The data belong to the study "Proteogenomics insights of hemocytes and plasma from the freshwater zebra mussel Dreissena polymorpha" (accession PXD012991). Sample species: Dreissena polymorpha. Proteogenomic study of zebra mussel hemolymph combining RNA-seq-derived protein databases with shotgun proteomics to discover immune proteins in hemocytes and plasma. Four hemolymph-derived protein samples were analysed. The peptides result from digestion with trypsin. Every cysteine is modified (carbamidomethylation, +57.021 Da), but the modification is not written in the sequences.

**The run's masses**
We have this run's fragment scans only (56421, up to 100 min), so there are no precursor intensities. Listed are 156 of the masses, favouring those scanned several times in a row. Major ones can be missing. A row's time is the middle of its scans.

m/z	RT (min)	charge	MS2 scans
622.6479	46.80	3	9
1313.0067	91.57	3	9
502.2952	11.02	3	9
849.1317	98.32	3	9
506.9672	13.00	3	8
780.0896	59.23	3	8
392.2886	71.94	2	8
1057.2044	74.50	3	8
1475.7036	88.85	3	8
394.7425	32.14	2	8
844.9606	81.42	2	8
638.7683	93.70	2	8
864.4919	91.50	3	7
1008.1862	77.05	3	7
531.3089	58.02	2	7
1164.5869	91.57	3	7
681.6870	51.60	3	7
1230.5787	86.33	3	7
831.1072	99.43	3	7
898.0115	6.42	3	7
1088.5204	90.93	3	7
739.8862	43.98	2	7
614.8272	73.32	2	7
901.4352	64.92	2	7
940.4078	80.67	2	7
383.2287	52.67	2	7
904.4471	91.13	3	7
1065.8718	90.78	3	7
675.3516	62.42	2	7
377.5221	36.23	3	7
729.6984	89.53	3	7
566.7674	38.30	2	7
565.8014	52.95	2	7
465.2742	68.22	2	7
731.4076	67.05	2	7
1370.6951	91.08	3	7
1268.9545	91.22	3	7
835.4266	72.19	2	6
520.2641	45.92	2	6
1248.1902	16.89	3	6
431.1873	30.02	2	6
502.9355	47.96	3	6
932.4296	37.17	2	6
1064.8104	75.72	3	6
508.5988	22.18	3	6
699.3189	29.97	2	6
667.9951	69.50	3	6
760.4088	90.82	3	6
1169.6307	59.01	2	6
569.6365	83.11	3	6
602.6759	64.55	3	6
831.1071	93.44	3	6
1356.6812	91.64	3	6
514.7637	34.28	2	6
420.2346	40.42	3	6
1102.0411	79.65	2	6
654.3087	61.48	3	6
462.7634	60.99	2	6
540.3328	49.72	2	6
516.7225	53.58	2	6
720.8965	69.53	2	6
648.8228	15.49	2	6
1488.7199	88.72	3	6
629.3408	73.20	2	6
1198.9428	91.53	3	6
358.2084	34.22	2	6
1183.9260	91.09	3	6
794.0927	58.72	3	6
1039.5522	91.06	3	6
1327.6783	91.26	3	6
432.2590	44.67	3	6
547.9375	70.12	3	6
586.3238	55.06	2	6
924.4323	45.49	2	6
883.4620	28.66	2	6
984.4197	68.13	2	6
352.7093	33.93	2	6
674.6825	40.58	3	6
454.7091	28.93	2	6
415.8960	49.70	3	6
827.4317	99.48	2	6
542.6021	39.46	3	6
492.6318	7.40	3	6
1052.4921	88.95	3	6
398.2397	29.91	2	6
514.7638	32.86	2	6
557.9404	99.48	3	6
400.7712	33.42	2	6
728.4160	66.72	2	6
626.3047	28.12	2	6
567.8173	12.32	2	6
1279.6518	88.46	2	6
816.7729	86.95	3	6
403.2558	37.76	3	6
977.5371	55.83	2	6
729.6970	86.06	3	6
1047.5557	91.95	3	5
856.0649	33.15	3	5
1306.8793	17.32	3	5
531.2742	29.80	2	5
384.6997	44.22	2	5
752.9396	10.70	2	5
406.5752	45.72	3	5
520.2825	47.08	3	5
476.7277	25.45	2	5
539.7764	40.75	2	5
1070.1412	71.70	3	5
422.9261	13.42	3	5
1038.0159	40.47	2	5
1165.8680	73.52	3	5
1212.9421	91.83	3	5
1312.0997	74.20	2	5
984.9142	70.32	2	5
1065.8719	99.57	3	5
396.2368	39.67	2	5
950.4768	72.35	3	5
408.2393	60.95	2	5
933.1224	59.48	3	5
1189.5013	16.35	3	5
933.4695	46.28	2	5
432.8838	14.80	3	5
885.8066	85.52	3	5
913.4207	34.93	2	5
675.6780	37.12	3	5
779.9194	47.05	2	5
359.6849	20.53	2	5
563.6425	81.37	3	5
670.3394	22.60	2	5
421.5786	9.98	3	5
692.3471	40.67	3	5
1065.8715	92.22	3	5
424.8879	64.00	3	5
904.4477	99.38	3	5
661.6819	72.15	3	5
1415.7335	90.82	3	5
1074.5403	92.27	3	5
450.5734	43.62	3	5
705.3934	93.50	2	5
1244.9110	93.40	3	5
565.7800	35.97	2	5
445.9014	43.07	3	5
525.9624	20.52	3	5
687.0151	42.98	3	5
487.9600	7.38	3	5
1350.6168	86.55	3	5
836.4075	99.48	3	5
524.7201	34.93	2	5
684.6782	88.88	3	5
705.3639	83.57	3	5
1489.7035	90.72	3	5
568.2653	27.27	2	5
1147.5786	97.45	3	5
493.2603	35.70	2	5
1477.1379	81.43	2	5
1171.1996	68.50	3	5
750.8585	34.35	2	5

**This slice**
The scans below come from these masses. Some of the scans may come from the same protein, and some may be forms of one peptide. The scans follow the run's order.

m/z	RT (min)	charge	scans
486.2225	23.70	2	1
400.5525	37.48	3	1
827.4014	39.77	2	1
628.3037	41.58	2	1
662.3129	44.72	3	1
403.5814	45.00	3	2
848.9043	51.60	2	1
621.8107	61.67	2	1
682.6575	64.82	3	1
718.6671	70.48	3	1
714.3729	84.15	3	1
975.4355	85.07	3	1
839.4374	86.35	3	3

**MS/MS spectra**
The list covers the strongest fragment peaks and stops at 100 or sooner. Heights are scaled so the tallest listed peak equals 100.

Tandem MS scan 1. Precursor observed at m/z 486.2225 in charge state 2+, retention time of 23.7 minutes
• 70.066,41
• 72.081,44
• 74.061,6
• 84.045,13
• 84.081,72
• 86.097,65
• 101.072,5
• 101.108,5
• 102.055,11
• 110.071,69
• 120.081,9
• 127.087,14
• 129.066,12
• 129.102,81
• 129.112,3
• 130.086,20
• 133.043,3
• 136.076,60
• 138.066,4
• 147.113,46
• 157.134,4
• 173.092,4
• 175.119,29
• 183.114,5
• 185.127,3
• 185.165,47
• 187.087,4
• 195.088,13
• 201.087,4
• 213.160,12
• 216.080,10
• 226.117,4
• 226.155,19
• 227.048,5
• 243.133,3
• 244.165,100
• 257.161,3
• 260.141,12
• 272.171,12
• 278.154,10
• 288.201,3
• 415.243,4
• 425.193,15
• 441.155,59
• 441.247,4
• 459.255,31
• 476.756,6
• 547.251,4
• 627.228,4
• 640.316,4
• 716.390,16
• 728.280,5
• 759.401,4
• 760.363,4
Proposed peptide: TWHGMDPK
Confidence: 85%
Close rivals: another sequence or form (15%)
Source protein: Rab GDP dissociation inhibitor (DPMN_121140, A0A9D4GSZ6)
Fragment annotation:
y2	244.17
y1-H2O	129.10
imm K-NH3	84.08
imm H	110.07
internal HGMD	441.16
y1	147.11
imm P	70.07
y1-NH3	130.09
y2-H2O	226.16
b3	425.19
a2	260.14
a1	74.06
b6	728.28
imm K	101.11
y5	547.25

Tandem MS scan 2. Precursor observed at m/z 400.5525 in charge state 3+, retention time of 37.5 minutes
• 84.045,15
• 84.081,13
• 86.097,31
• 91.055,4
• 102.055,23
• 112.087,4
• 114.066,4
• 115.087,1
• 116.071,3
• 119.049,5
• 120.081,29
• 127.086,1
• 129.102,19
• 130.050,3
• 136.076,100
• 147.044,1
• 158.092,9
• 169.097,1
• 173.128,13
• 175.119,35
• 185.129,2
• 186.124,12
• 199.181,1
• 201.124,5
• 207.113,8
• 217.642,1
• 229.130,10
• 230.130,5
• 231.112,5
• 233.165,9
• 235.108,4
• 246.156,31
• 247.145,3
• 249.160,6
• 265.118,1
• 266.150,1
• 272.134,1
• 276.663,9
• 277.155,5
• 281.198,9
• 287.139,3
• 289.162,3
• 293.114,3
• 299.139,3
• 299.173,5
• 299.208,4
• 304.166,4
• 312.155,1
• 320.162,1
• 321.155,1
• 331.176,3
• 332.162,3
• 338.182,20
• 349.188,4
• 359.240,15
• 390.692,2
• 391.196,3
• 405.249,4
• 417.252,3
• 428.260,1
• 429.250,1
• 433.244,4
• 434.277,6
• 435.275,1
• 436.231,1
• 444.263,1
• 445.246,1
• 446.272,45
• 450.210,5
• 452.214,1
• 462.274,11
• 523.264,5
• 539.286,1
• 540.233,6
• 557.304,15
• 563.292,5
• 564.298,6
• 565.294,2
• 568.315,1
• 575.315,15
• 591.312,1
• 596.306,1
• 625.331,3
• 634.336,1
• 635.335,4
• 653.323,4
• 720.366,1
Proposed peptide: GKLYYESLAR
Confidence: 99%
Source protein: Rab GDP dissociation inhibitor (DPMN_121140, A0A9D4GSZ6)
Fragment annotation:
imm Y	136.08
y4	446.27
y1	175.12
y2	246.16
imm L/I	86.10
imm E	102.06
imm E-H2O	84.05
y5	575.32
y5-H2O	557.30
y3	359.24
imm K-NH3	84.08
internal SL-CO	173.13
b2	186.12
b4	462.27
y2-NH3	229.13
b3-H2O	281.20
y1-NH3	158.09
internal LY-CO	249.16
a4	434.28
internal SL	201.12
internal LY	277.16
b3	299.21
b5-H2O(2+)	304.17
internal KLY	405.25
imm R-NH3	112.09
internal YE	293.11
b5	625.33
internal LA	185.13
y6-H2O	720.37
b4-H2O	444.26
b2-NH3	169.10
internal YE-CO	265.12
y4-H2O	428.26
y4-NH3	429.25
internal KLYY	568.32
b4-NH3	445.25

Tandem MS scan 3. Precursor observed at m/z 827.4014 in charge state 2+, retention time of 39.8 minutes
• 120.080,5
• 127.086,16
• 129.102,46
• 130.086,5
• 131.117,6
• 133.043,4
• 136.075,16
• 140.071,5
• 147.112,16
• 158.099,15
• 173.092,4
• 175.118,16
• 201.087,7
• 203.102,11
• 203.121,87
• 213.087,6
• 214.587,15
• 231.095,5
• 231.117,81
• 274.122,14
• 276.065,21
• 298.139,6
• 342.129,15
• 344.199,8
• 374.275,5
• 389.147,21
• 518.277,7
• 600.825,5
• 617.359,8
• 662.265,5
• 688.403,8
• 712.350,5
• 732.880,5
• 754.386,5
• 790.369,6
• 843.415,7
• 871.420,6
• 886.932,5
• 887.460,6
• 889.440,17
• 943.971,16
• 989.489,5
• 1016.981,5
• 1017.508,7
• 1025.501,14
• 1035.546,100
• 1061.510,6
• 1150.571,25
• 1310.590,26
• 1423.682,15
Proposed peptide: MVICDPSYAQDKVK
Confidence: 99%
Source protein: Rab GDP dissociation inhibitor (DPMN_121140, A0A9D4GSZ6)
Fragment annotation:
y9	1035.55
a2	203.12
b2	231.12
y1-H2O	129.10
y11	1310.59
y10	1150.57
internal CD	276.07
internal ICD	389.15
y1	147.11
imm Y	136.08
y12	1423.68
internal IC	274.12
y5	617.36
b3	344.20
y6	688.40
y9(2+)	518.28
internal DP	213.09
y12(2+)	712.35
y3	374.28
y1-NH3	130.09
imm C(cam)	133.04

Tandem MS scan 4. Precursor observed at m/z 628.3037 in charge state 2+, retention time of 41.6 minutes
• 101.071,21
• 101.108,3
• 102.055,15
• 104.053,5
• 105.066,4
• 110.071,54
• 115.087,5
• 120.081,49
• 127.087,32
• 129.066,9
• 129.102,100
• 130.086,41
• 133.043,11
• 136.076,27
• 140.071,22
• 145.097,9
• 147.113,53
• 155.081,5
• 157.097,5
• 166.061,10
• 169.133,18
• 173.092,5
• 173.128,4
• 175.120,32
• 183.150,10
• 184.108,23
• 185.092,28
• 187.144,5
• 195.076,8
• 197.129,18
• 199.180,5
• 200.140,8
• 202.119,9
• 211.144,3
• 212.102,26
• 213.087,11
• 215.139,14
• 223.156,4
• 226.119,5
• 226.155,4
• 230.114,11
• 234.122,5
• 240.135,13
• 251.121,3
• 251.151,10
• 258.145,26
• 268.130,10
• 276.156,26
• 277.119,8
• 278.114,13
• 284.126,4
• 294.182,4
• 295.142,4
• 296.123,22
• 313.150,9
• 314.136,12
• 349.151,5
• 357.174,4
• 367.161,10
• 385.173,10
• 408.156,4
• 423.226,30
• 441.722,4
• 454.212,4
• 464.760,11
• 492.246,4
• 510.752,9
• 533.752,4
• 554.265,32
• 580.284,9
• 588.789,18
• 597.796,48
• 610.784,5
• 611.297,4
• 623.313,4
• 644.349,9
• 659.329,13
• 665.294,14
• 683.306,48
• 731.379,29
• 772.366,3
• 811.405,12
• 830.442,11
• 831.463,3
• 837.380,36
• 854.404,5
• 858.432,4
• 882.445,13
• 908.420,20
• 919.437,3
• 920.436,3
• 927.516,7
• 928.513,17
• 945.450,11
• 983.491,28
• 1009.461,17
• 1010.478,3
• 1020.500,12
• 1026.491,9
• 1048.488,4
Proposed peptide: no reliable match

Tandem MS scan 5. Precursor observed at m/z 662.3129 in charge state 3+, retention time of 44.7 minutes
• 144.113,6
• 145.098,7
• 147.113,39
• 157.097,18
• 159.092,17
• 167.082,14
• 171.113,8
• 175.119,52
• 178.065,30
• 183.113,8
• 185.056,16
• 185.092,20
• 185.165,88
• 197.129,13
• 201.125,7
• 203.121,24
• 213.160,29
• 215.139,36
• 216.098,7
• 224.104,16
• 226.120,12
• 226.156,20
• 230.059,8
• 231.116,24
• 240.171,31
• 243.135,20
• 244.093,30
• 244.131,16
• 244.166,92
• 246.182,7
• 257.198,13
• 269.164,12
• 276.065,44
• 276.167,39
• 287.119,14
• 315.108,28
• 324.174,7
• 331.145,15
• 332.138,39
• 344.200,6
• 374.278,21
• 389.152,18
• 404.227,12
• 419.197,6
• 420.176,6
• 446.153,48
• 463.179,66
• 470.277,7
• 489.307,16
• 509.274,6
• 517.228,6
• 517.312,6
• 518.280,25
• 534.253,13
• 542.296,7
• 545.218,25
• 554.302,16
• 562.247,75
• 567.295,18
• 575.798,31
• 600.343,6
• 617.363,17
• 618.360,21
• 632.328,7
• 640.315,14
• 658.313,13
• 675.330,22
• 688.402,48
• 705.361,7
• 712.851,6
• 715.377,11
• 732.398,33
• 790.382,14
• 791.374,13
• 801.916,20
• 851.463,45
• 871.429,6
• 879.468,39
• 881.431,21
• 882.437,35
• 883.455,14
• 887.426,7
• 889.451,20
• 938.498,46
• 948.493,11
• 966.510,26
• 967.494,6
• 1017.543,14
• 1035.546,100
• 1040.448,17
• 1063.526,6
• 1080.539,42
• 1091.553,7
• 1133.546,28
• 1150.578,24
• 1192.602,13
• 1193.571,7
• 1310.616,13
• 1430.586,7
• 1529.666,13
Proposed peptide: [+43.0058]-CKMVICDPSYAQDKVK
Confidence: 45%
Close rivals: CK[+43.0058]MVICDPSYAQDKVK (45%)
Too few site-determining ions to place the modification firmly.
Source protein: Rab GDP dissociation inhibitor (DPMN_121140, A0A9D4GSZ6)
Fragment annotation, taking the likeliest candidate:
y9	1035.55
b4	562.25
b3	463.18
b3-NH3	446.15
y6	688.40
y8	938.50
y7	851.46
b2	332.14
y1	147.11
y15-H2O(2+)	882.44
y10(2+)	575.80
b2-NH3	315.11
y10-NH3	1133.55
b4-NH3	545.22
y9(2+)	518.28
y10	1150.58
b5	675.33
y3	374.28
internal ICD	389.15
y5	617.36
y4	489.31
y9-H2O	1017.54
a4	534.25
b5-NH3	658.31
y11	1310.62
y2	246.18
y9-H2O(2+)	509.27
internal PSYA	419.20
internal MVI	344.20
y5-NH3	600.34

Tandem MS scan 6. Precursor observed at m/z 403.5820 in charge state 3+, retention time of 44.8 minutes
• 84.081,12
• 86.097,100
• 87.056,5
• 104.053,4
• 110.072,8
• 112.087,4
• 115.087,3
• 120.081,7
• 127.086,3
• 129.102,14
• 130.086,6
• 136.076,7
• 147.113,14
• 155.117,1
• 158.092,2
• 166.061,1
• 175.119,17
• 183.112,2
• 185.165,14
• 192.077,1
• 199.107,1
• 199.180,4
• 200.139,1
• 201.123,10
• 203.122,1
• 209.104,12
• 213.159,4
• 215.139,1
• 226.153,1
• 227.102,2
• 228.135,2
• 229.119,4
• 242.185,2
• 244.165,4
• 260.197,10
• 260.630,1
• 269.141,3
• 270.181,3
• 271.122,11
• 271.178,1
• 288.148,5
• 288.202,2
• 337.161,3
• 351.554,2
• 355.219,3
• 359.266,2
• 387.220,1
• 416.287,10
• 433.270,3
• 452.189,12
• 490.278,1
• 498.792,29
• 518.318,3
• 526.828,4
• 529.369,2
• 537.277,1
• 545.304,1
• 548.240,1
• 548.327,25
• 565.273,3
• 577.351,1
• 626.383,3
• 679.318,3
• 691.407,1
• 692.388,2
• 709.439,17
Proposed peptide: IVMRPPQVLR
Confidence: 99%
Source protein: Eukaryotic translation initiation factor 2 subunit 2 (DPMN_177393, A0A9D4ED73)
Fragment annotation:
imm L/I	86.10
y8(2+)	498.79
y9(2+)	548.33
y1	175.12
y6	709.44
a2	185.17
internal MR	288.15
b2	213.16
imm R-NH3	112.09
imm M	104.05
y6(2+)	355.22
y7(2+)	433.27
internal QV	228.14
y2	288.20
y1-NH3	158.09
y2-NH3	271.18
y8-NH3(2+)	490.28
internal QV-CO	200.14
internal VMR	387.22
Probably mixed in: AHQDLNLGVLK (3+), giving y1 147.11, b2 209.10, y2 260.20, b3 337.16, y3 359.27, y4 416.29, b4 452.19, y5 529.37, b5 565.27, b6 679.32

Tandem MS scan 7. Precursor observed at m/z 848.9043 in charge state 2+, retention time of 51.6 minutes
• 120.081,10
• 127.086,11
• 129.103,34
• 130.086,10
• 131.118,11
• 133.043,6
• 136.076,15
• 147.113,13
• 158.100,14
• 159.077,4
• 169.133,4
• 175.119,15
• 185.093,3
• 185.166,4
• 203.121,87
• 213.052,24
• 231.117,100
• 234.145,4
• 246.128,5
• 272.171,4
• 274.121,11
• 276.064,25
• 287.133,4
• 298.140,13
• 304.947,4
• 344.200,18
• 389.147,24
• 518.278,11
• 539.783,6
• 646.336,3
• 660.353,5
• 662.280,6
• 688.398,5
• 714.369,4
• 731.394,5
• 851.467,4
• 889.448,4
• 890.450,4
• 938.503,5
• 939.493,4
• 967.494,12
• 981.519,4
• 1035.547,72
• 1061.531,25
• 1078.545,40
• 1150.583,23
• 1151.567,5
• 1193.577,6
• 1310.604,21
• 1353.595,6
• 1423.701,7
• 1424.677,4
Proposed peptide: [+43.0058]-MVICDPSYAQDKVK
Confidence: 30%
Close rivals: MVICDPSYAQDK[+43.0058]VK (5%); another sequence or form (65%)
Too few site-determining ions to place the modification firmly.
Source protein: Rab GDP dissociation inhibitor (DPMN_121140, A0A9D4GSZ6), if the peptide is right
Fragment annotation, taking the likeliest candidate:
y9	1035.55
y1-H2O	129.10
internal ICD	389.15
y10	1150.58
y11	1310.60
imm Y	136.08
y1	147.11
b2	274.12
y9(2+)	518.28
y1-NH3	130.09
y12	1423.70
internal PSYAQD	662.28
imm C(cam)	133.04
y8	938.50
a2	246.13
y6	688.40
y7	851.47

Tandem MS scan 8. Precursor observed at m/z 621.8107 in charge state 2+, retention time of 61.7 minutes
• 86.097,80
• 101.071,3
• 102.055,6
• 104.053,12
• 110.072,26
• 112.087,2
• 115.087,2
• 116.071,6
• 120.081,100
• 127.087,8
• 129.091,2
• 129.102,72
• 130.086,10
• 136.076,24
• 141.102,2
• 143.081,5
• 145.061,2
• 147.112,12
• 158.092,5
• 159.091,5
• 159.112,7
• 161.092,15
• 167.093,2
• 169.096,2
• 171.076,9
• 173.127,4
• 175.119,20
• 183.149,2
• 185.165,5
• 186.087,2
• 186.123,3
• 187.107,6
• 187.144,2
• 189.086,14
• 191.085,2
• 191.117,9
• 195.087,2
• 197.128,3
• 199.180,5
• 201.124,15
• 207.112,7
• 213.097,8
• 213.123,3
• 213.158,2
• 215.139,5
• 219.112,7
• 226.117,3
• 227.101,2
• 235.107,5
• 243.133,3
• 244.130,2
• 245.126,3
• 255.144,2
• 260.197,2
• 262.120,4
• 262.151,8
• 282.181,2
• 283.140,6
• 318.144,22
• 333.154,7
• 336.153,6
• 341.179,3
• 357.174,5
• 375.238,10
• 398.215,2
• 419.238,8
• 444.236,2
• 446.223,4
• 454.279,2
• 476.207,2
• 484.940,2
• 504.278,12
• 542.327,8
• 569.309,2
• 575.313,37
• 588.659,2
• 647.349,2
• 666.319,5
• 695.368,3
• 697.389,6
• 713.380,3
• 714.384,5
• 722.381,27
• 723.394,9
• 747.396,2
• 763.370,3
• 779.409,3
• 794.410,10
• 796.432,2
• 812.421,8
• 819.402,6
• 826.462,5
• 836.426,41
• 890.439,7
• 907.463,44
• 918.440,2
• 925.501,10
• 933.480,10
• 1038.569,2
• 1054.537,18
Proposed peptide: TSFANFAEISR
Confidence: 99%
Source protein: Eukaryotic translation initiation factor 2 subunit 2 (DPMN_177393, A0A9D4ED73)
Fragment annotation:
imm F	120.08
imm L/I	86.10
y8	907.46
y7	836.43
y5	575.31
y6	722.38
b3-H2O	318.14
y1	175.12
y9	1054.54
internal IS	201.12
a2	161.09
b2	189.09
y4	504.28
y3	375.24
internal FA-CO	191.12
b2-H2O	171.08
y2	262.15
internal SF-CO	207.11
internal FAN	333.15
internal FA	219.11
y8-NH3	890.44
y7-NH3	819.40
imm E	102.06
b3	336.15
internal SF	235.11
internal EI-CO	215.14
y1-NH3	158.09
internal NF	262.12
internal IS-CO	173.13
y2-NH3	245.13
internal EI	243.13
internal AN	186.09
imm R-NH3	112.09

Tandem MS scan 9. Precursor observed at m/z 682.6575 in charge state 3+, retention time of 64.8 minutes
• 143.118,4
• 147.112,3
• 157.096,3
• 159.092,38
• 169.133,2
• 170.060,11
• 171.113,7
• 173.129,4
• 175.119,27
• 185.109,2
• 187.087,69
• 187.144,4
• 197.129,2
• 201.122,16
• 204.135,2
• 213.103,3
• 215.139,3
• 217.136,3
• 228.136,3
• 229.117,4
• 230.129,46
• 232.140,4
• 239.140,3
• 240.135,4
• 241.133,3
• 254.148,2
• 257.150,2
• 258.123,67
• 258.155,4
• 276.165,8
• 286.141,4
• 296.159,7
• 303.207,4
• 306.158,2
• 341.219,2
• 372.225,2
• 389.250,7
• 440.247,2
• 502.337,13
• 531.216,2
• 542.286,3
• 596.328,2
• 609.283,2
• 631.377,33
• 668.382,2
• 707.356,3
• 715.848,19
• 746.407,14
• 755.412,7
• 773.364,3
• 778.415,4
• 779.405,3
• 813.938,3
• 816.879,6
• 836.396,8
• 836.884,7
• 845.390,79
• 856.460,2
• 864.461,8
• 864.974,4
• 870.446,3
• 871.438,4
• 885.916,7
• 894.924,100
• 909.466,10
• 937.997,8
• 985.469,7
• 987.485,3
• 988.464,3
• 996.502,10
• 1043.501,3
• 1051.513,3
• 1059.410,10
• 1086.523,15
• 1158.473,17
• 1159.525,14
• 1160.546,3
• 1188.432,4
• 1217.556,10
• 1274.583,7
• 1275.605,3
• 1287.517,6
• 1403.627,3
Proposed peptide: AWVGSDRDYSYDELLTR
Confidence: 99%
Source protein: Eukaryotic translation initiation factor 2 subunit 2 (DPMN_177393, A0A9D4ED73)
Fragment annotation:
y15(2+)	894.92
y14(2+)	845.39
b2	258.12
a2	230.13
imm W	159.09
y5	631.38
y1	175.12
y11(2+)	715.85
y6	746.41
y4	502.34
y8	996.50
y7	909.47
y2	276.17
y3	389.25
y10	1274.58
y14-NH3(2+)	836.88
y13(2+)	816.88
y2-H2O	258.16
internal LT-CO	187.14
y12(2+)	773.36
internal LT	215.14
internal VG	157.10
y3-NH3	372.23
internal LT-H2O	197.13

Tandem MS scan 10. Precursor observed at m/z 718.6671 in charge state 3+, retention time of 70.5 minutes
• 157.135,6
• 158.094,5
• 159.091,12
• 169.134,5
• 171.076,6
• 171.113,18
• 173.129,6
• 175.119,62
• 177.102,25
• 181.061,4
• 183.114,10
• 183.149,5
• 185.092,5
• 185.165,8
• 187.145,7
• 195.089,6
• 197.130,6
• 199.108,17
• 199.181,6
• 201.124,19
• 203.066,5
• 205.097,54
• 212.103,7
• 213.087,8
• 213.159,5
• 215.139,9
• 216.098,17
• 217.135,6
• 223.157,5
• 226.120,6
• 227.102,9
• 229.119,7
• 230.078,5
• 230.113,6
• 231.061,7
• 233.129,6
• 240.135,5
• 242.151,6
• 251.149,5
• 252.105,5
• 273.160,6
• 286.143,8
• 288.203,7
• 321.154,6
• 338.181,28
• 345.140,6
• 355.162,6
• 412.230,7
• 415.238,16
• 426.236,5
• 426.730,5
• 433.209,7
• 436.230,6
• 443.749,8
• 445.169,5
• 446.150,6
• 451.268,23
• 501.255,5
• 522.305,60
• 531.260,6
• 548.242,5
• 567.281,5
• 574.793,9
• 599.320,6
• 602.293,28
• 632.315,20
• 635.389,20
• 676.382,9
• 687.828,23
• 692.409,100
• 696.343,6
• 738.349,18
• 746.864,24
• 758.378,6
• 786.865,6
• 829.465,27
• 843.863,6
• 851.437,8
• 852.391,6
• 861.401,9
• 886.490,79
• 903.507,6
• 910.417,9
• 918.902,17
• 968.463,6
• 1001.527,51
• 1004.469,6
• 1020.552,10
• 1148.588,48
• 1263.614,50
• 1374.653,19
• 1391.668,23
Proposed peptide: FGLDDNTQDFN[+0.9840]GHGIALYR
Confidence: 99%
Source protein: Rab GDP dissociation inhibitor (DPMN_121140, A0A9D4GSZ6)
Fragment annotation:
y6	692.41
y8	886.49
y1	175.12
y4	522.31
b2	205.10
y9	1001.53
y11	1263.61
y10	1148.59
y2	338.18
y7	829.47
a2	177.10
y13(2+)	746.86
y3	451.27
y12	1391.67
y12-NH3(2+)	687.83
y11(2+)	632.32
y5	635.39
y12-NH3	1374.65
internal LD-CO	201.12
internal GL	171.11
y13-NH3(2+)	738.35
y16(2+)	918.90
internal NT	216.10
y7(2+)	415.24
y10(2+)	574.79
y15(2+)	861.40
y8(2+)	443.75
internal GLD	286.14
internal LD	229.12
internal TQ-H2O	212.10
b4	433.21
internal DD	231.06
internal GH	195.09
b16-NH3(2+)	843.86
y12(2+)	696.34
y15-H2O(2+)	852.39
y2-NH3	321.15
internal TQD	345.14
internal DDNT	446.15
internal TQ	230.11
internal GIA	242.15
internal DN	230.08
b5	548.24
internal DD-CO	203.07
y1-NH3	158.09

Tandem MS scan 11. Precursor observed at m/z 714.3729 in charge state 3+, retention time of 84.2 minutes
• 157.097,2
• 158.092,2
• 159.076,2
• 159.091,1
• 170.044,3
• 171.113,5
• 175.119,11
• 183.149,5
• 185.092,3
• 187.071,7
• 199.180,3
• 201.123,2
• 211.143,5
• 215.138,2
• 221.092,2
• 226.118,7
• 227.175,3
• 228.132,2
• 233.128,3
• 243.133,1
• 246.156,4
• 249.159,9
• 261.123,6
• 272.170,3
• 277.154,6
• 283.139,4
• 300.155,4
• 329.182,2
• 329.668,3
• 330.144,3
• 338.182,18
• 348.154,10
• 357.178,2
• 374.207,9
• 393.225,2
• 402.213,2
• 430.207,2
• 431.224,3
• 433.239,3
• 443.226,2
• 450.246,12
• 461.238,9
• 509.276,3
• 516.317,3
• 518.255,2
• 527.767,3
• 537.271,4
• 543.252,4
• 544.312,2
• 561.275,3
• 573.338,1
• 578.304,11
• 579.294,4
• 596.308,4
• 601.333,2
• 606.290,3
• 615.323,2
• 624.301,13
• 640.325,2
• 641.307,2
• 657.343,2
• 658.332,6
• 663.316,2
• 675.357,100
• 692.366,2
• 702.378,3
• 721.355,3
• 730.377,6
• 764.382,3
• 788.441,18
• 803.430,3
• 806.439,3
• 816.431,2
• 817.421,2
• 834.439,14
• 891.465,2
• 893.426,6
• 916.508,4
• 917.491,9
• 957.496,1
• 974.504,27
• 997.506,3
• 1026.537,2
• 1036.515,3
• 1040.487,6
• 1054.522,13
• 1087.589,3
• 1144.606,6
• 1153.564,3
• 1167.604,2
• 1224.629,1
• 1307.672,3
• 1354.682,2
Proposed peptide: SPYLYPLYGLGELPQGFAR
Confidence: 99%
Source protein: Rab GDP dissociation inhibitor (DPMN_121140, A0A9D4GSZ6)
Fragment annotation:
y6	675.36
y9	974.50
y6(2+)	338.18
y7	788.44
b7	834.44
b9	1054.52
b5	624.30
y4	450.25
y5	578.30
y1	175.12
b3	348.15
internal PYL	374.21
b4	461.24
y8	917.49
internal YL-CO	249.16
internal GE	187.07
internal PQ	226.12
internal PY	261.12
y11	1144.61
internal YL	277.15
y6-NH3	658.33
internal PL-CO	183.15
internal PL	211.14
internal GL	171.11
internal LGE	300.16
a5	596.31
y2	246.16
internal PQG	283.14
internal PYLY	537.27
y6-NH3(2+)	329.67
b6	721.36
internal PY-CO	233.13
b9-H2O	1036.52
b5-H2O	606.29
y5-NH3	561.28
b8	997.51
y10	1087.59
b2	185.09
y12	1307.67
b3-H2O	330.14
a7	806.44
internal PLYGL	544.31
b10	1167.60
internal PQGF	430.21
internal YG	221.09
a2	157.10
internal GLG	228.13
internal GE-CO	159.08
internal EL-CO	215.14
y3	393.23
internal GLGE	357.18
internal PLYGLG	601.33
b7-H2O	816.43
b4-H2O	443.23
y1-NH3	158.09
internal EL	243.13
b11	1224.63

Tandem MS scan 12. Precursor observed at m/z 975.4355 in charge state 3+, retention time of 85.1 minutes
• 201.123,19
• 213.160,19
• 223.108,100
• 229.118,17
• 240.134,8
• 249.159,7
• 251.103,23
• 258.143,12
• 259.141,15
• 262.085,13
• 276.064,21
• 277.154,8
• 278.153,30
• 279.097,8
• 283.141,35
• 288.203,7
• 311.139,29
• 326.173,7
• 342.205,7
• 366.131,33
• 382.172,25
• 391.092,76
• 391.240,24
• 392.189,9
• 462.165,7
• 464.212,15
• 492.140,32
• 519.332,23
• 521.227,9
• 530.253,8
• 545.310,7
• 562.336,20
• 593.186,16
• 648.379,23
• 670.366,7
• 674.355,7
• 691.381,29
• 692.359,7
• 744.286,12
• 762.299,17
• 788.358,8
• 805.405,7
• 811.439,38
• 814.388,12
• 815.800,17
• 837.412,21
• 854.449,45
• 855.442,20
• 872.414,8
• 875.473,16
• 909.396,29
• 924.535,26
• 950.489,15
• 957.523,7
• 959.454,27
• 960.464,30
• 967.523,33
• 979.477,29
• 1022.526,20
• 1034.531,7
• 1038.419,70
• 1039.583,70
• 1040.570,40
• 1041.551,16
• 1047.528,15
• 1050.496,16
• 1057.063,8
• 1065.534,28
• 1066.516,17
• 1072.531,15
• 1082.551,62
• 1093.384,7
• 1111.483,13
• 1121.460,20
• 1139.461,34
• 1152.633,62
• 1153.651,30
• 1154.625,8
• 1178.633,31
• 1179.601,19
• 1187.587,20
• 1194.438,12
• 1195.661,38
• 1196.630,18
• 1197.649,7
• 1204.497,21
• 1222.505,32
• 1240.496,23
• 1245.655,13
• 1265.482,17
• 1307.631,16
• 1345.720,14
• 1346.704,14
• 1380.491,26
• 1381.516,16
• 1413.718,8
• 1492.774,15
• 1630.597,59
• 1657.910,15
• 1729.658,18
Proposed peptide: SYDATSHFETTCDDVLDLYEK[+43.0058]IMK
Confidence: 90%
Source protein: Rab GDP dissociation inhibitor (DPMN_121140, A0A9D4GSZ6)
Fragment annotation:
a2	223.11
internal CDD	391.09
b9	1038.42
y8	1082.55
b14	1630.60
y6	854.45
b10	1139.46
y7	967.52
b3	366.13
b11-H2O	1222.51
internal TCDD	492.14
y2	278.15
y5	691.38
y8-NH3	1065.53
y3	391.24
b2	251.10
b11	1240.50
y6-NH3	837.41
b10-H2O	1121.46
y4	562.34
b15	1729.66
b14(2+)	815.80
b7	762.30
internal YEK[+43.0058]	464.21
y7-NH3	950.49
b7-H2O	744.29
internal DLYE	521.23
internal LDL	342.21
y4-NH3	545.31
y5-NH3	674.36

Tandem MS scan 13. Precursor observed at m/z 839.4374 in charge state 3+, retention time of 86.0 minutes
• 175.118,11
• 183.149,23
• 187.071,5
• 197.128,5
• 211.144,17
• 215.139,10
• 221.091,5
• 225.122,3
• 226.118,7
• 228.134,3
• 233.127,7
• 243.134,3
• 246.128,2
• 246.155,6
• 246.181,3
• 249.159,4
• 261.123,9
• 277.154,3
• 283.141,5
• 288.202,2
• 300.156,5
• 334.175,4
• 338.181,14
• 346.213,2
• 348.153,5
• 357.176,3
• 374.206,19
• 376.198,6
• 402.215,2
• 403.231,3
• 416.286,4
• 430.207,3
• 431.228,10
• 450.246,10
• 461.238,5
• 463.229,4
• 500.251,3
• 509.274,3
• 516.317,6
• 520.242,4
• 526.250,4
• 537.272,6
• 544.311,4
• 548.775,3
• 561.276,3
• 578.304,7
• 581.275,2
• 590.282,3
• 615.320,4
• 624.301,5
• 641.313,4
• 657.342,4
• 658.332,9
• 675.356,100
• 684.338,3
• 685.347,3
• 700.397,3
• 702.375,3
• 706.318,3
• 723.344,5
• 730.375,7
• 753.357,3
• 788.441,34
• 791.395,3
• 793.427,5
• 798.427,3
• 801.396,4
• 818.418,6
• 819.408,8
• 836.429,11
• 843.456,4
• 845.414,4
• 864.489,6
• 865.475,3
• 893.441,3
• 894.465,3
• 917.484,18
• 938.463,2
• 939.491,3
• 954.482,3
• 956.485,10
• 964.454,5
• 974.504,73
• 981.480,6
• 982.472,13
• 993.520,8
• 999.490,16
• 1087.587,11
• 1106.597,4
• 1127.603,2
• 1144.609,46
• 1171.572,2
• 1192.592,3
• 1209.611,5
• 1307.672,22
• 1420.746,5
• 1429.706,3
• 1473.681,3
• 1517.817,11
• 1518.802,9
Proposed peptide: FGK[+43.0058]SPYLYPLYGLGELPQGFAR
Confidence: 50%
Close rivals: [+43.0058]-FGKSPYLYPLYGLGELPQGFAR (35%); another sequence or form (15%)
Too few site-determining ions to place the modification firmly.
Source protein: Rab GDP dissociation inhibitor (DPMN_121140, A0A9D4GSZ6)
Fragment annotation, taking the likeliest candidate:
y6	675.36
y9	974.50
y11	1144.61
y7	788.44
internal PL-CO	183.15
y12	1307.67
internal PYL	374.21
y8	917.48
internal PL	211.14
b8	999.49
y6(2+)	338.18
b8-NH3	982.47
y10	1087.59
y14	1517.82
y1	175.12
b7	836.43
y9-H2O	956.49
y4	450.25
internal PLYG	431.23
internal EL-CO	215.14
internal PY	261.12
y6-NH3	658.33
b7-NH3	819.41
internal PQ	226.12
internal PY-CO	233.13
y5	578.30
b3	376.20
b7-H2O	818.42
y2	246.16
b8-H2O	981.48
internal PYLY	537.27
internal LGE	300.16
internal SPYL	461.24
internal SPY	348.15
internal YG	221.09
internal PQG	283.14
b6	723.34
internal GE	187.07
y13	1420.75
internal LYG	334.18
internal YL-CO	249.16
b4	463.23
internal PLYGL	544.31
internal EL	243.13
internal YL	277.15
y13-NH3(2+)	702.38
b12	1429.71
b10-NH3	1192.59
y5-NH3	561.28
b9(2+)	548.78
b8(2+)	500.25
internal GLG	228.13
internal EL-H2O	225.12
b6-NH3	706.32
internal GLGE	357.18
internal PQGF	430.21

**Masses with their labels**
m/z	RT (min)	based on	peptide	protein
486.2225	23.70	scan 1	TWHGMDPK	Rab GDP dissociation inhibitor (A0A9D4GSZ6)
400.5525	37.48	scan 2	GKLYYESLAR	Rab GDP dissociation inhibitor (A0A9D4GSZ6)
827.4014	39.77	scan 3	MVICDPSYAQDKVK	Rab GDP dissociation inhibitor (A0A9D4GSZ6)
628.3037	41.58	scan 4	unknown	-
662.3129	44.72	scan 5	[+43.0058]-CKMVICDPSYAQDKVK (site uncertain)	Rab GDP dissociation inhibitor (A0A9D4GSZ6)
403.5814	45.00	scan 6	IVMRPPQVLR	Eukaryotic translation initiation factor 2 subunit 2 (A0A9D4ED73)
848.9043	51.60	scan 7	[+43.0058]-MVICDPSYAQDKVK (only a guess)	Rab GDP dissociation inhibitor (A0A9D4GSZ6), if the peptide is right
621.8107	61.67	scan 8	TSFANFAEISR	Eukaryotic translation initiation factor 2 subunit 2 (A0A9D4ED73)
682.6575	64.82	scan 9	AWVGSDRDYSYDELLTR	Eukaryotic translation initiation factor 2 subunit 2 (A0A9D4ED73)
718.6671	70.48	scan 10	FGLDDNTQDFN[+0.9840]GHGIALYR	Rab GDP dissociation inhibitor (A0A9D4GSZ6)
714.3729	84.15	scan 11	SPYLYPLYGLGELPQGFAR	Rab GDP dissociation inhibitor (A0A9D4GSZ6)
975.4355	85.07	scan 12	SYDATSHFETTCDDVLDLYEK[+43.0058]IMK	Rab GDP dissociation inhibitor (A0A9D4GSZ6)
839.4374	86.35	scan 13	FGK[+43.0058]SPYLYPLYGLGELPQGFAR (site uncertain)	Rab GDP dissociation inhibitor (A0A9D4GSZ6)

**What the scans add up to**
- Scans 1, 2, 3, 5, 10, 11, 12 and 13: 8 peptides of Rab GDP dissociation inhibitor (DPMN_121140, A0A9D4GSZ6). These scans cover residues 157-164, 175-193, 209-240, 278-293 and 404-427 of its 443 residues. Scan 7 may belong here too.
- Scans 6, 8 and 9: 3 peptides of Eukaryotic translation initiation factor 2 subunit 2 (DPMN_177393, A0A9D4ED73). These scans cover residues 155-171, 191-200 and 206-216 of its 235 residues.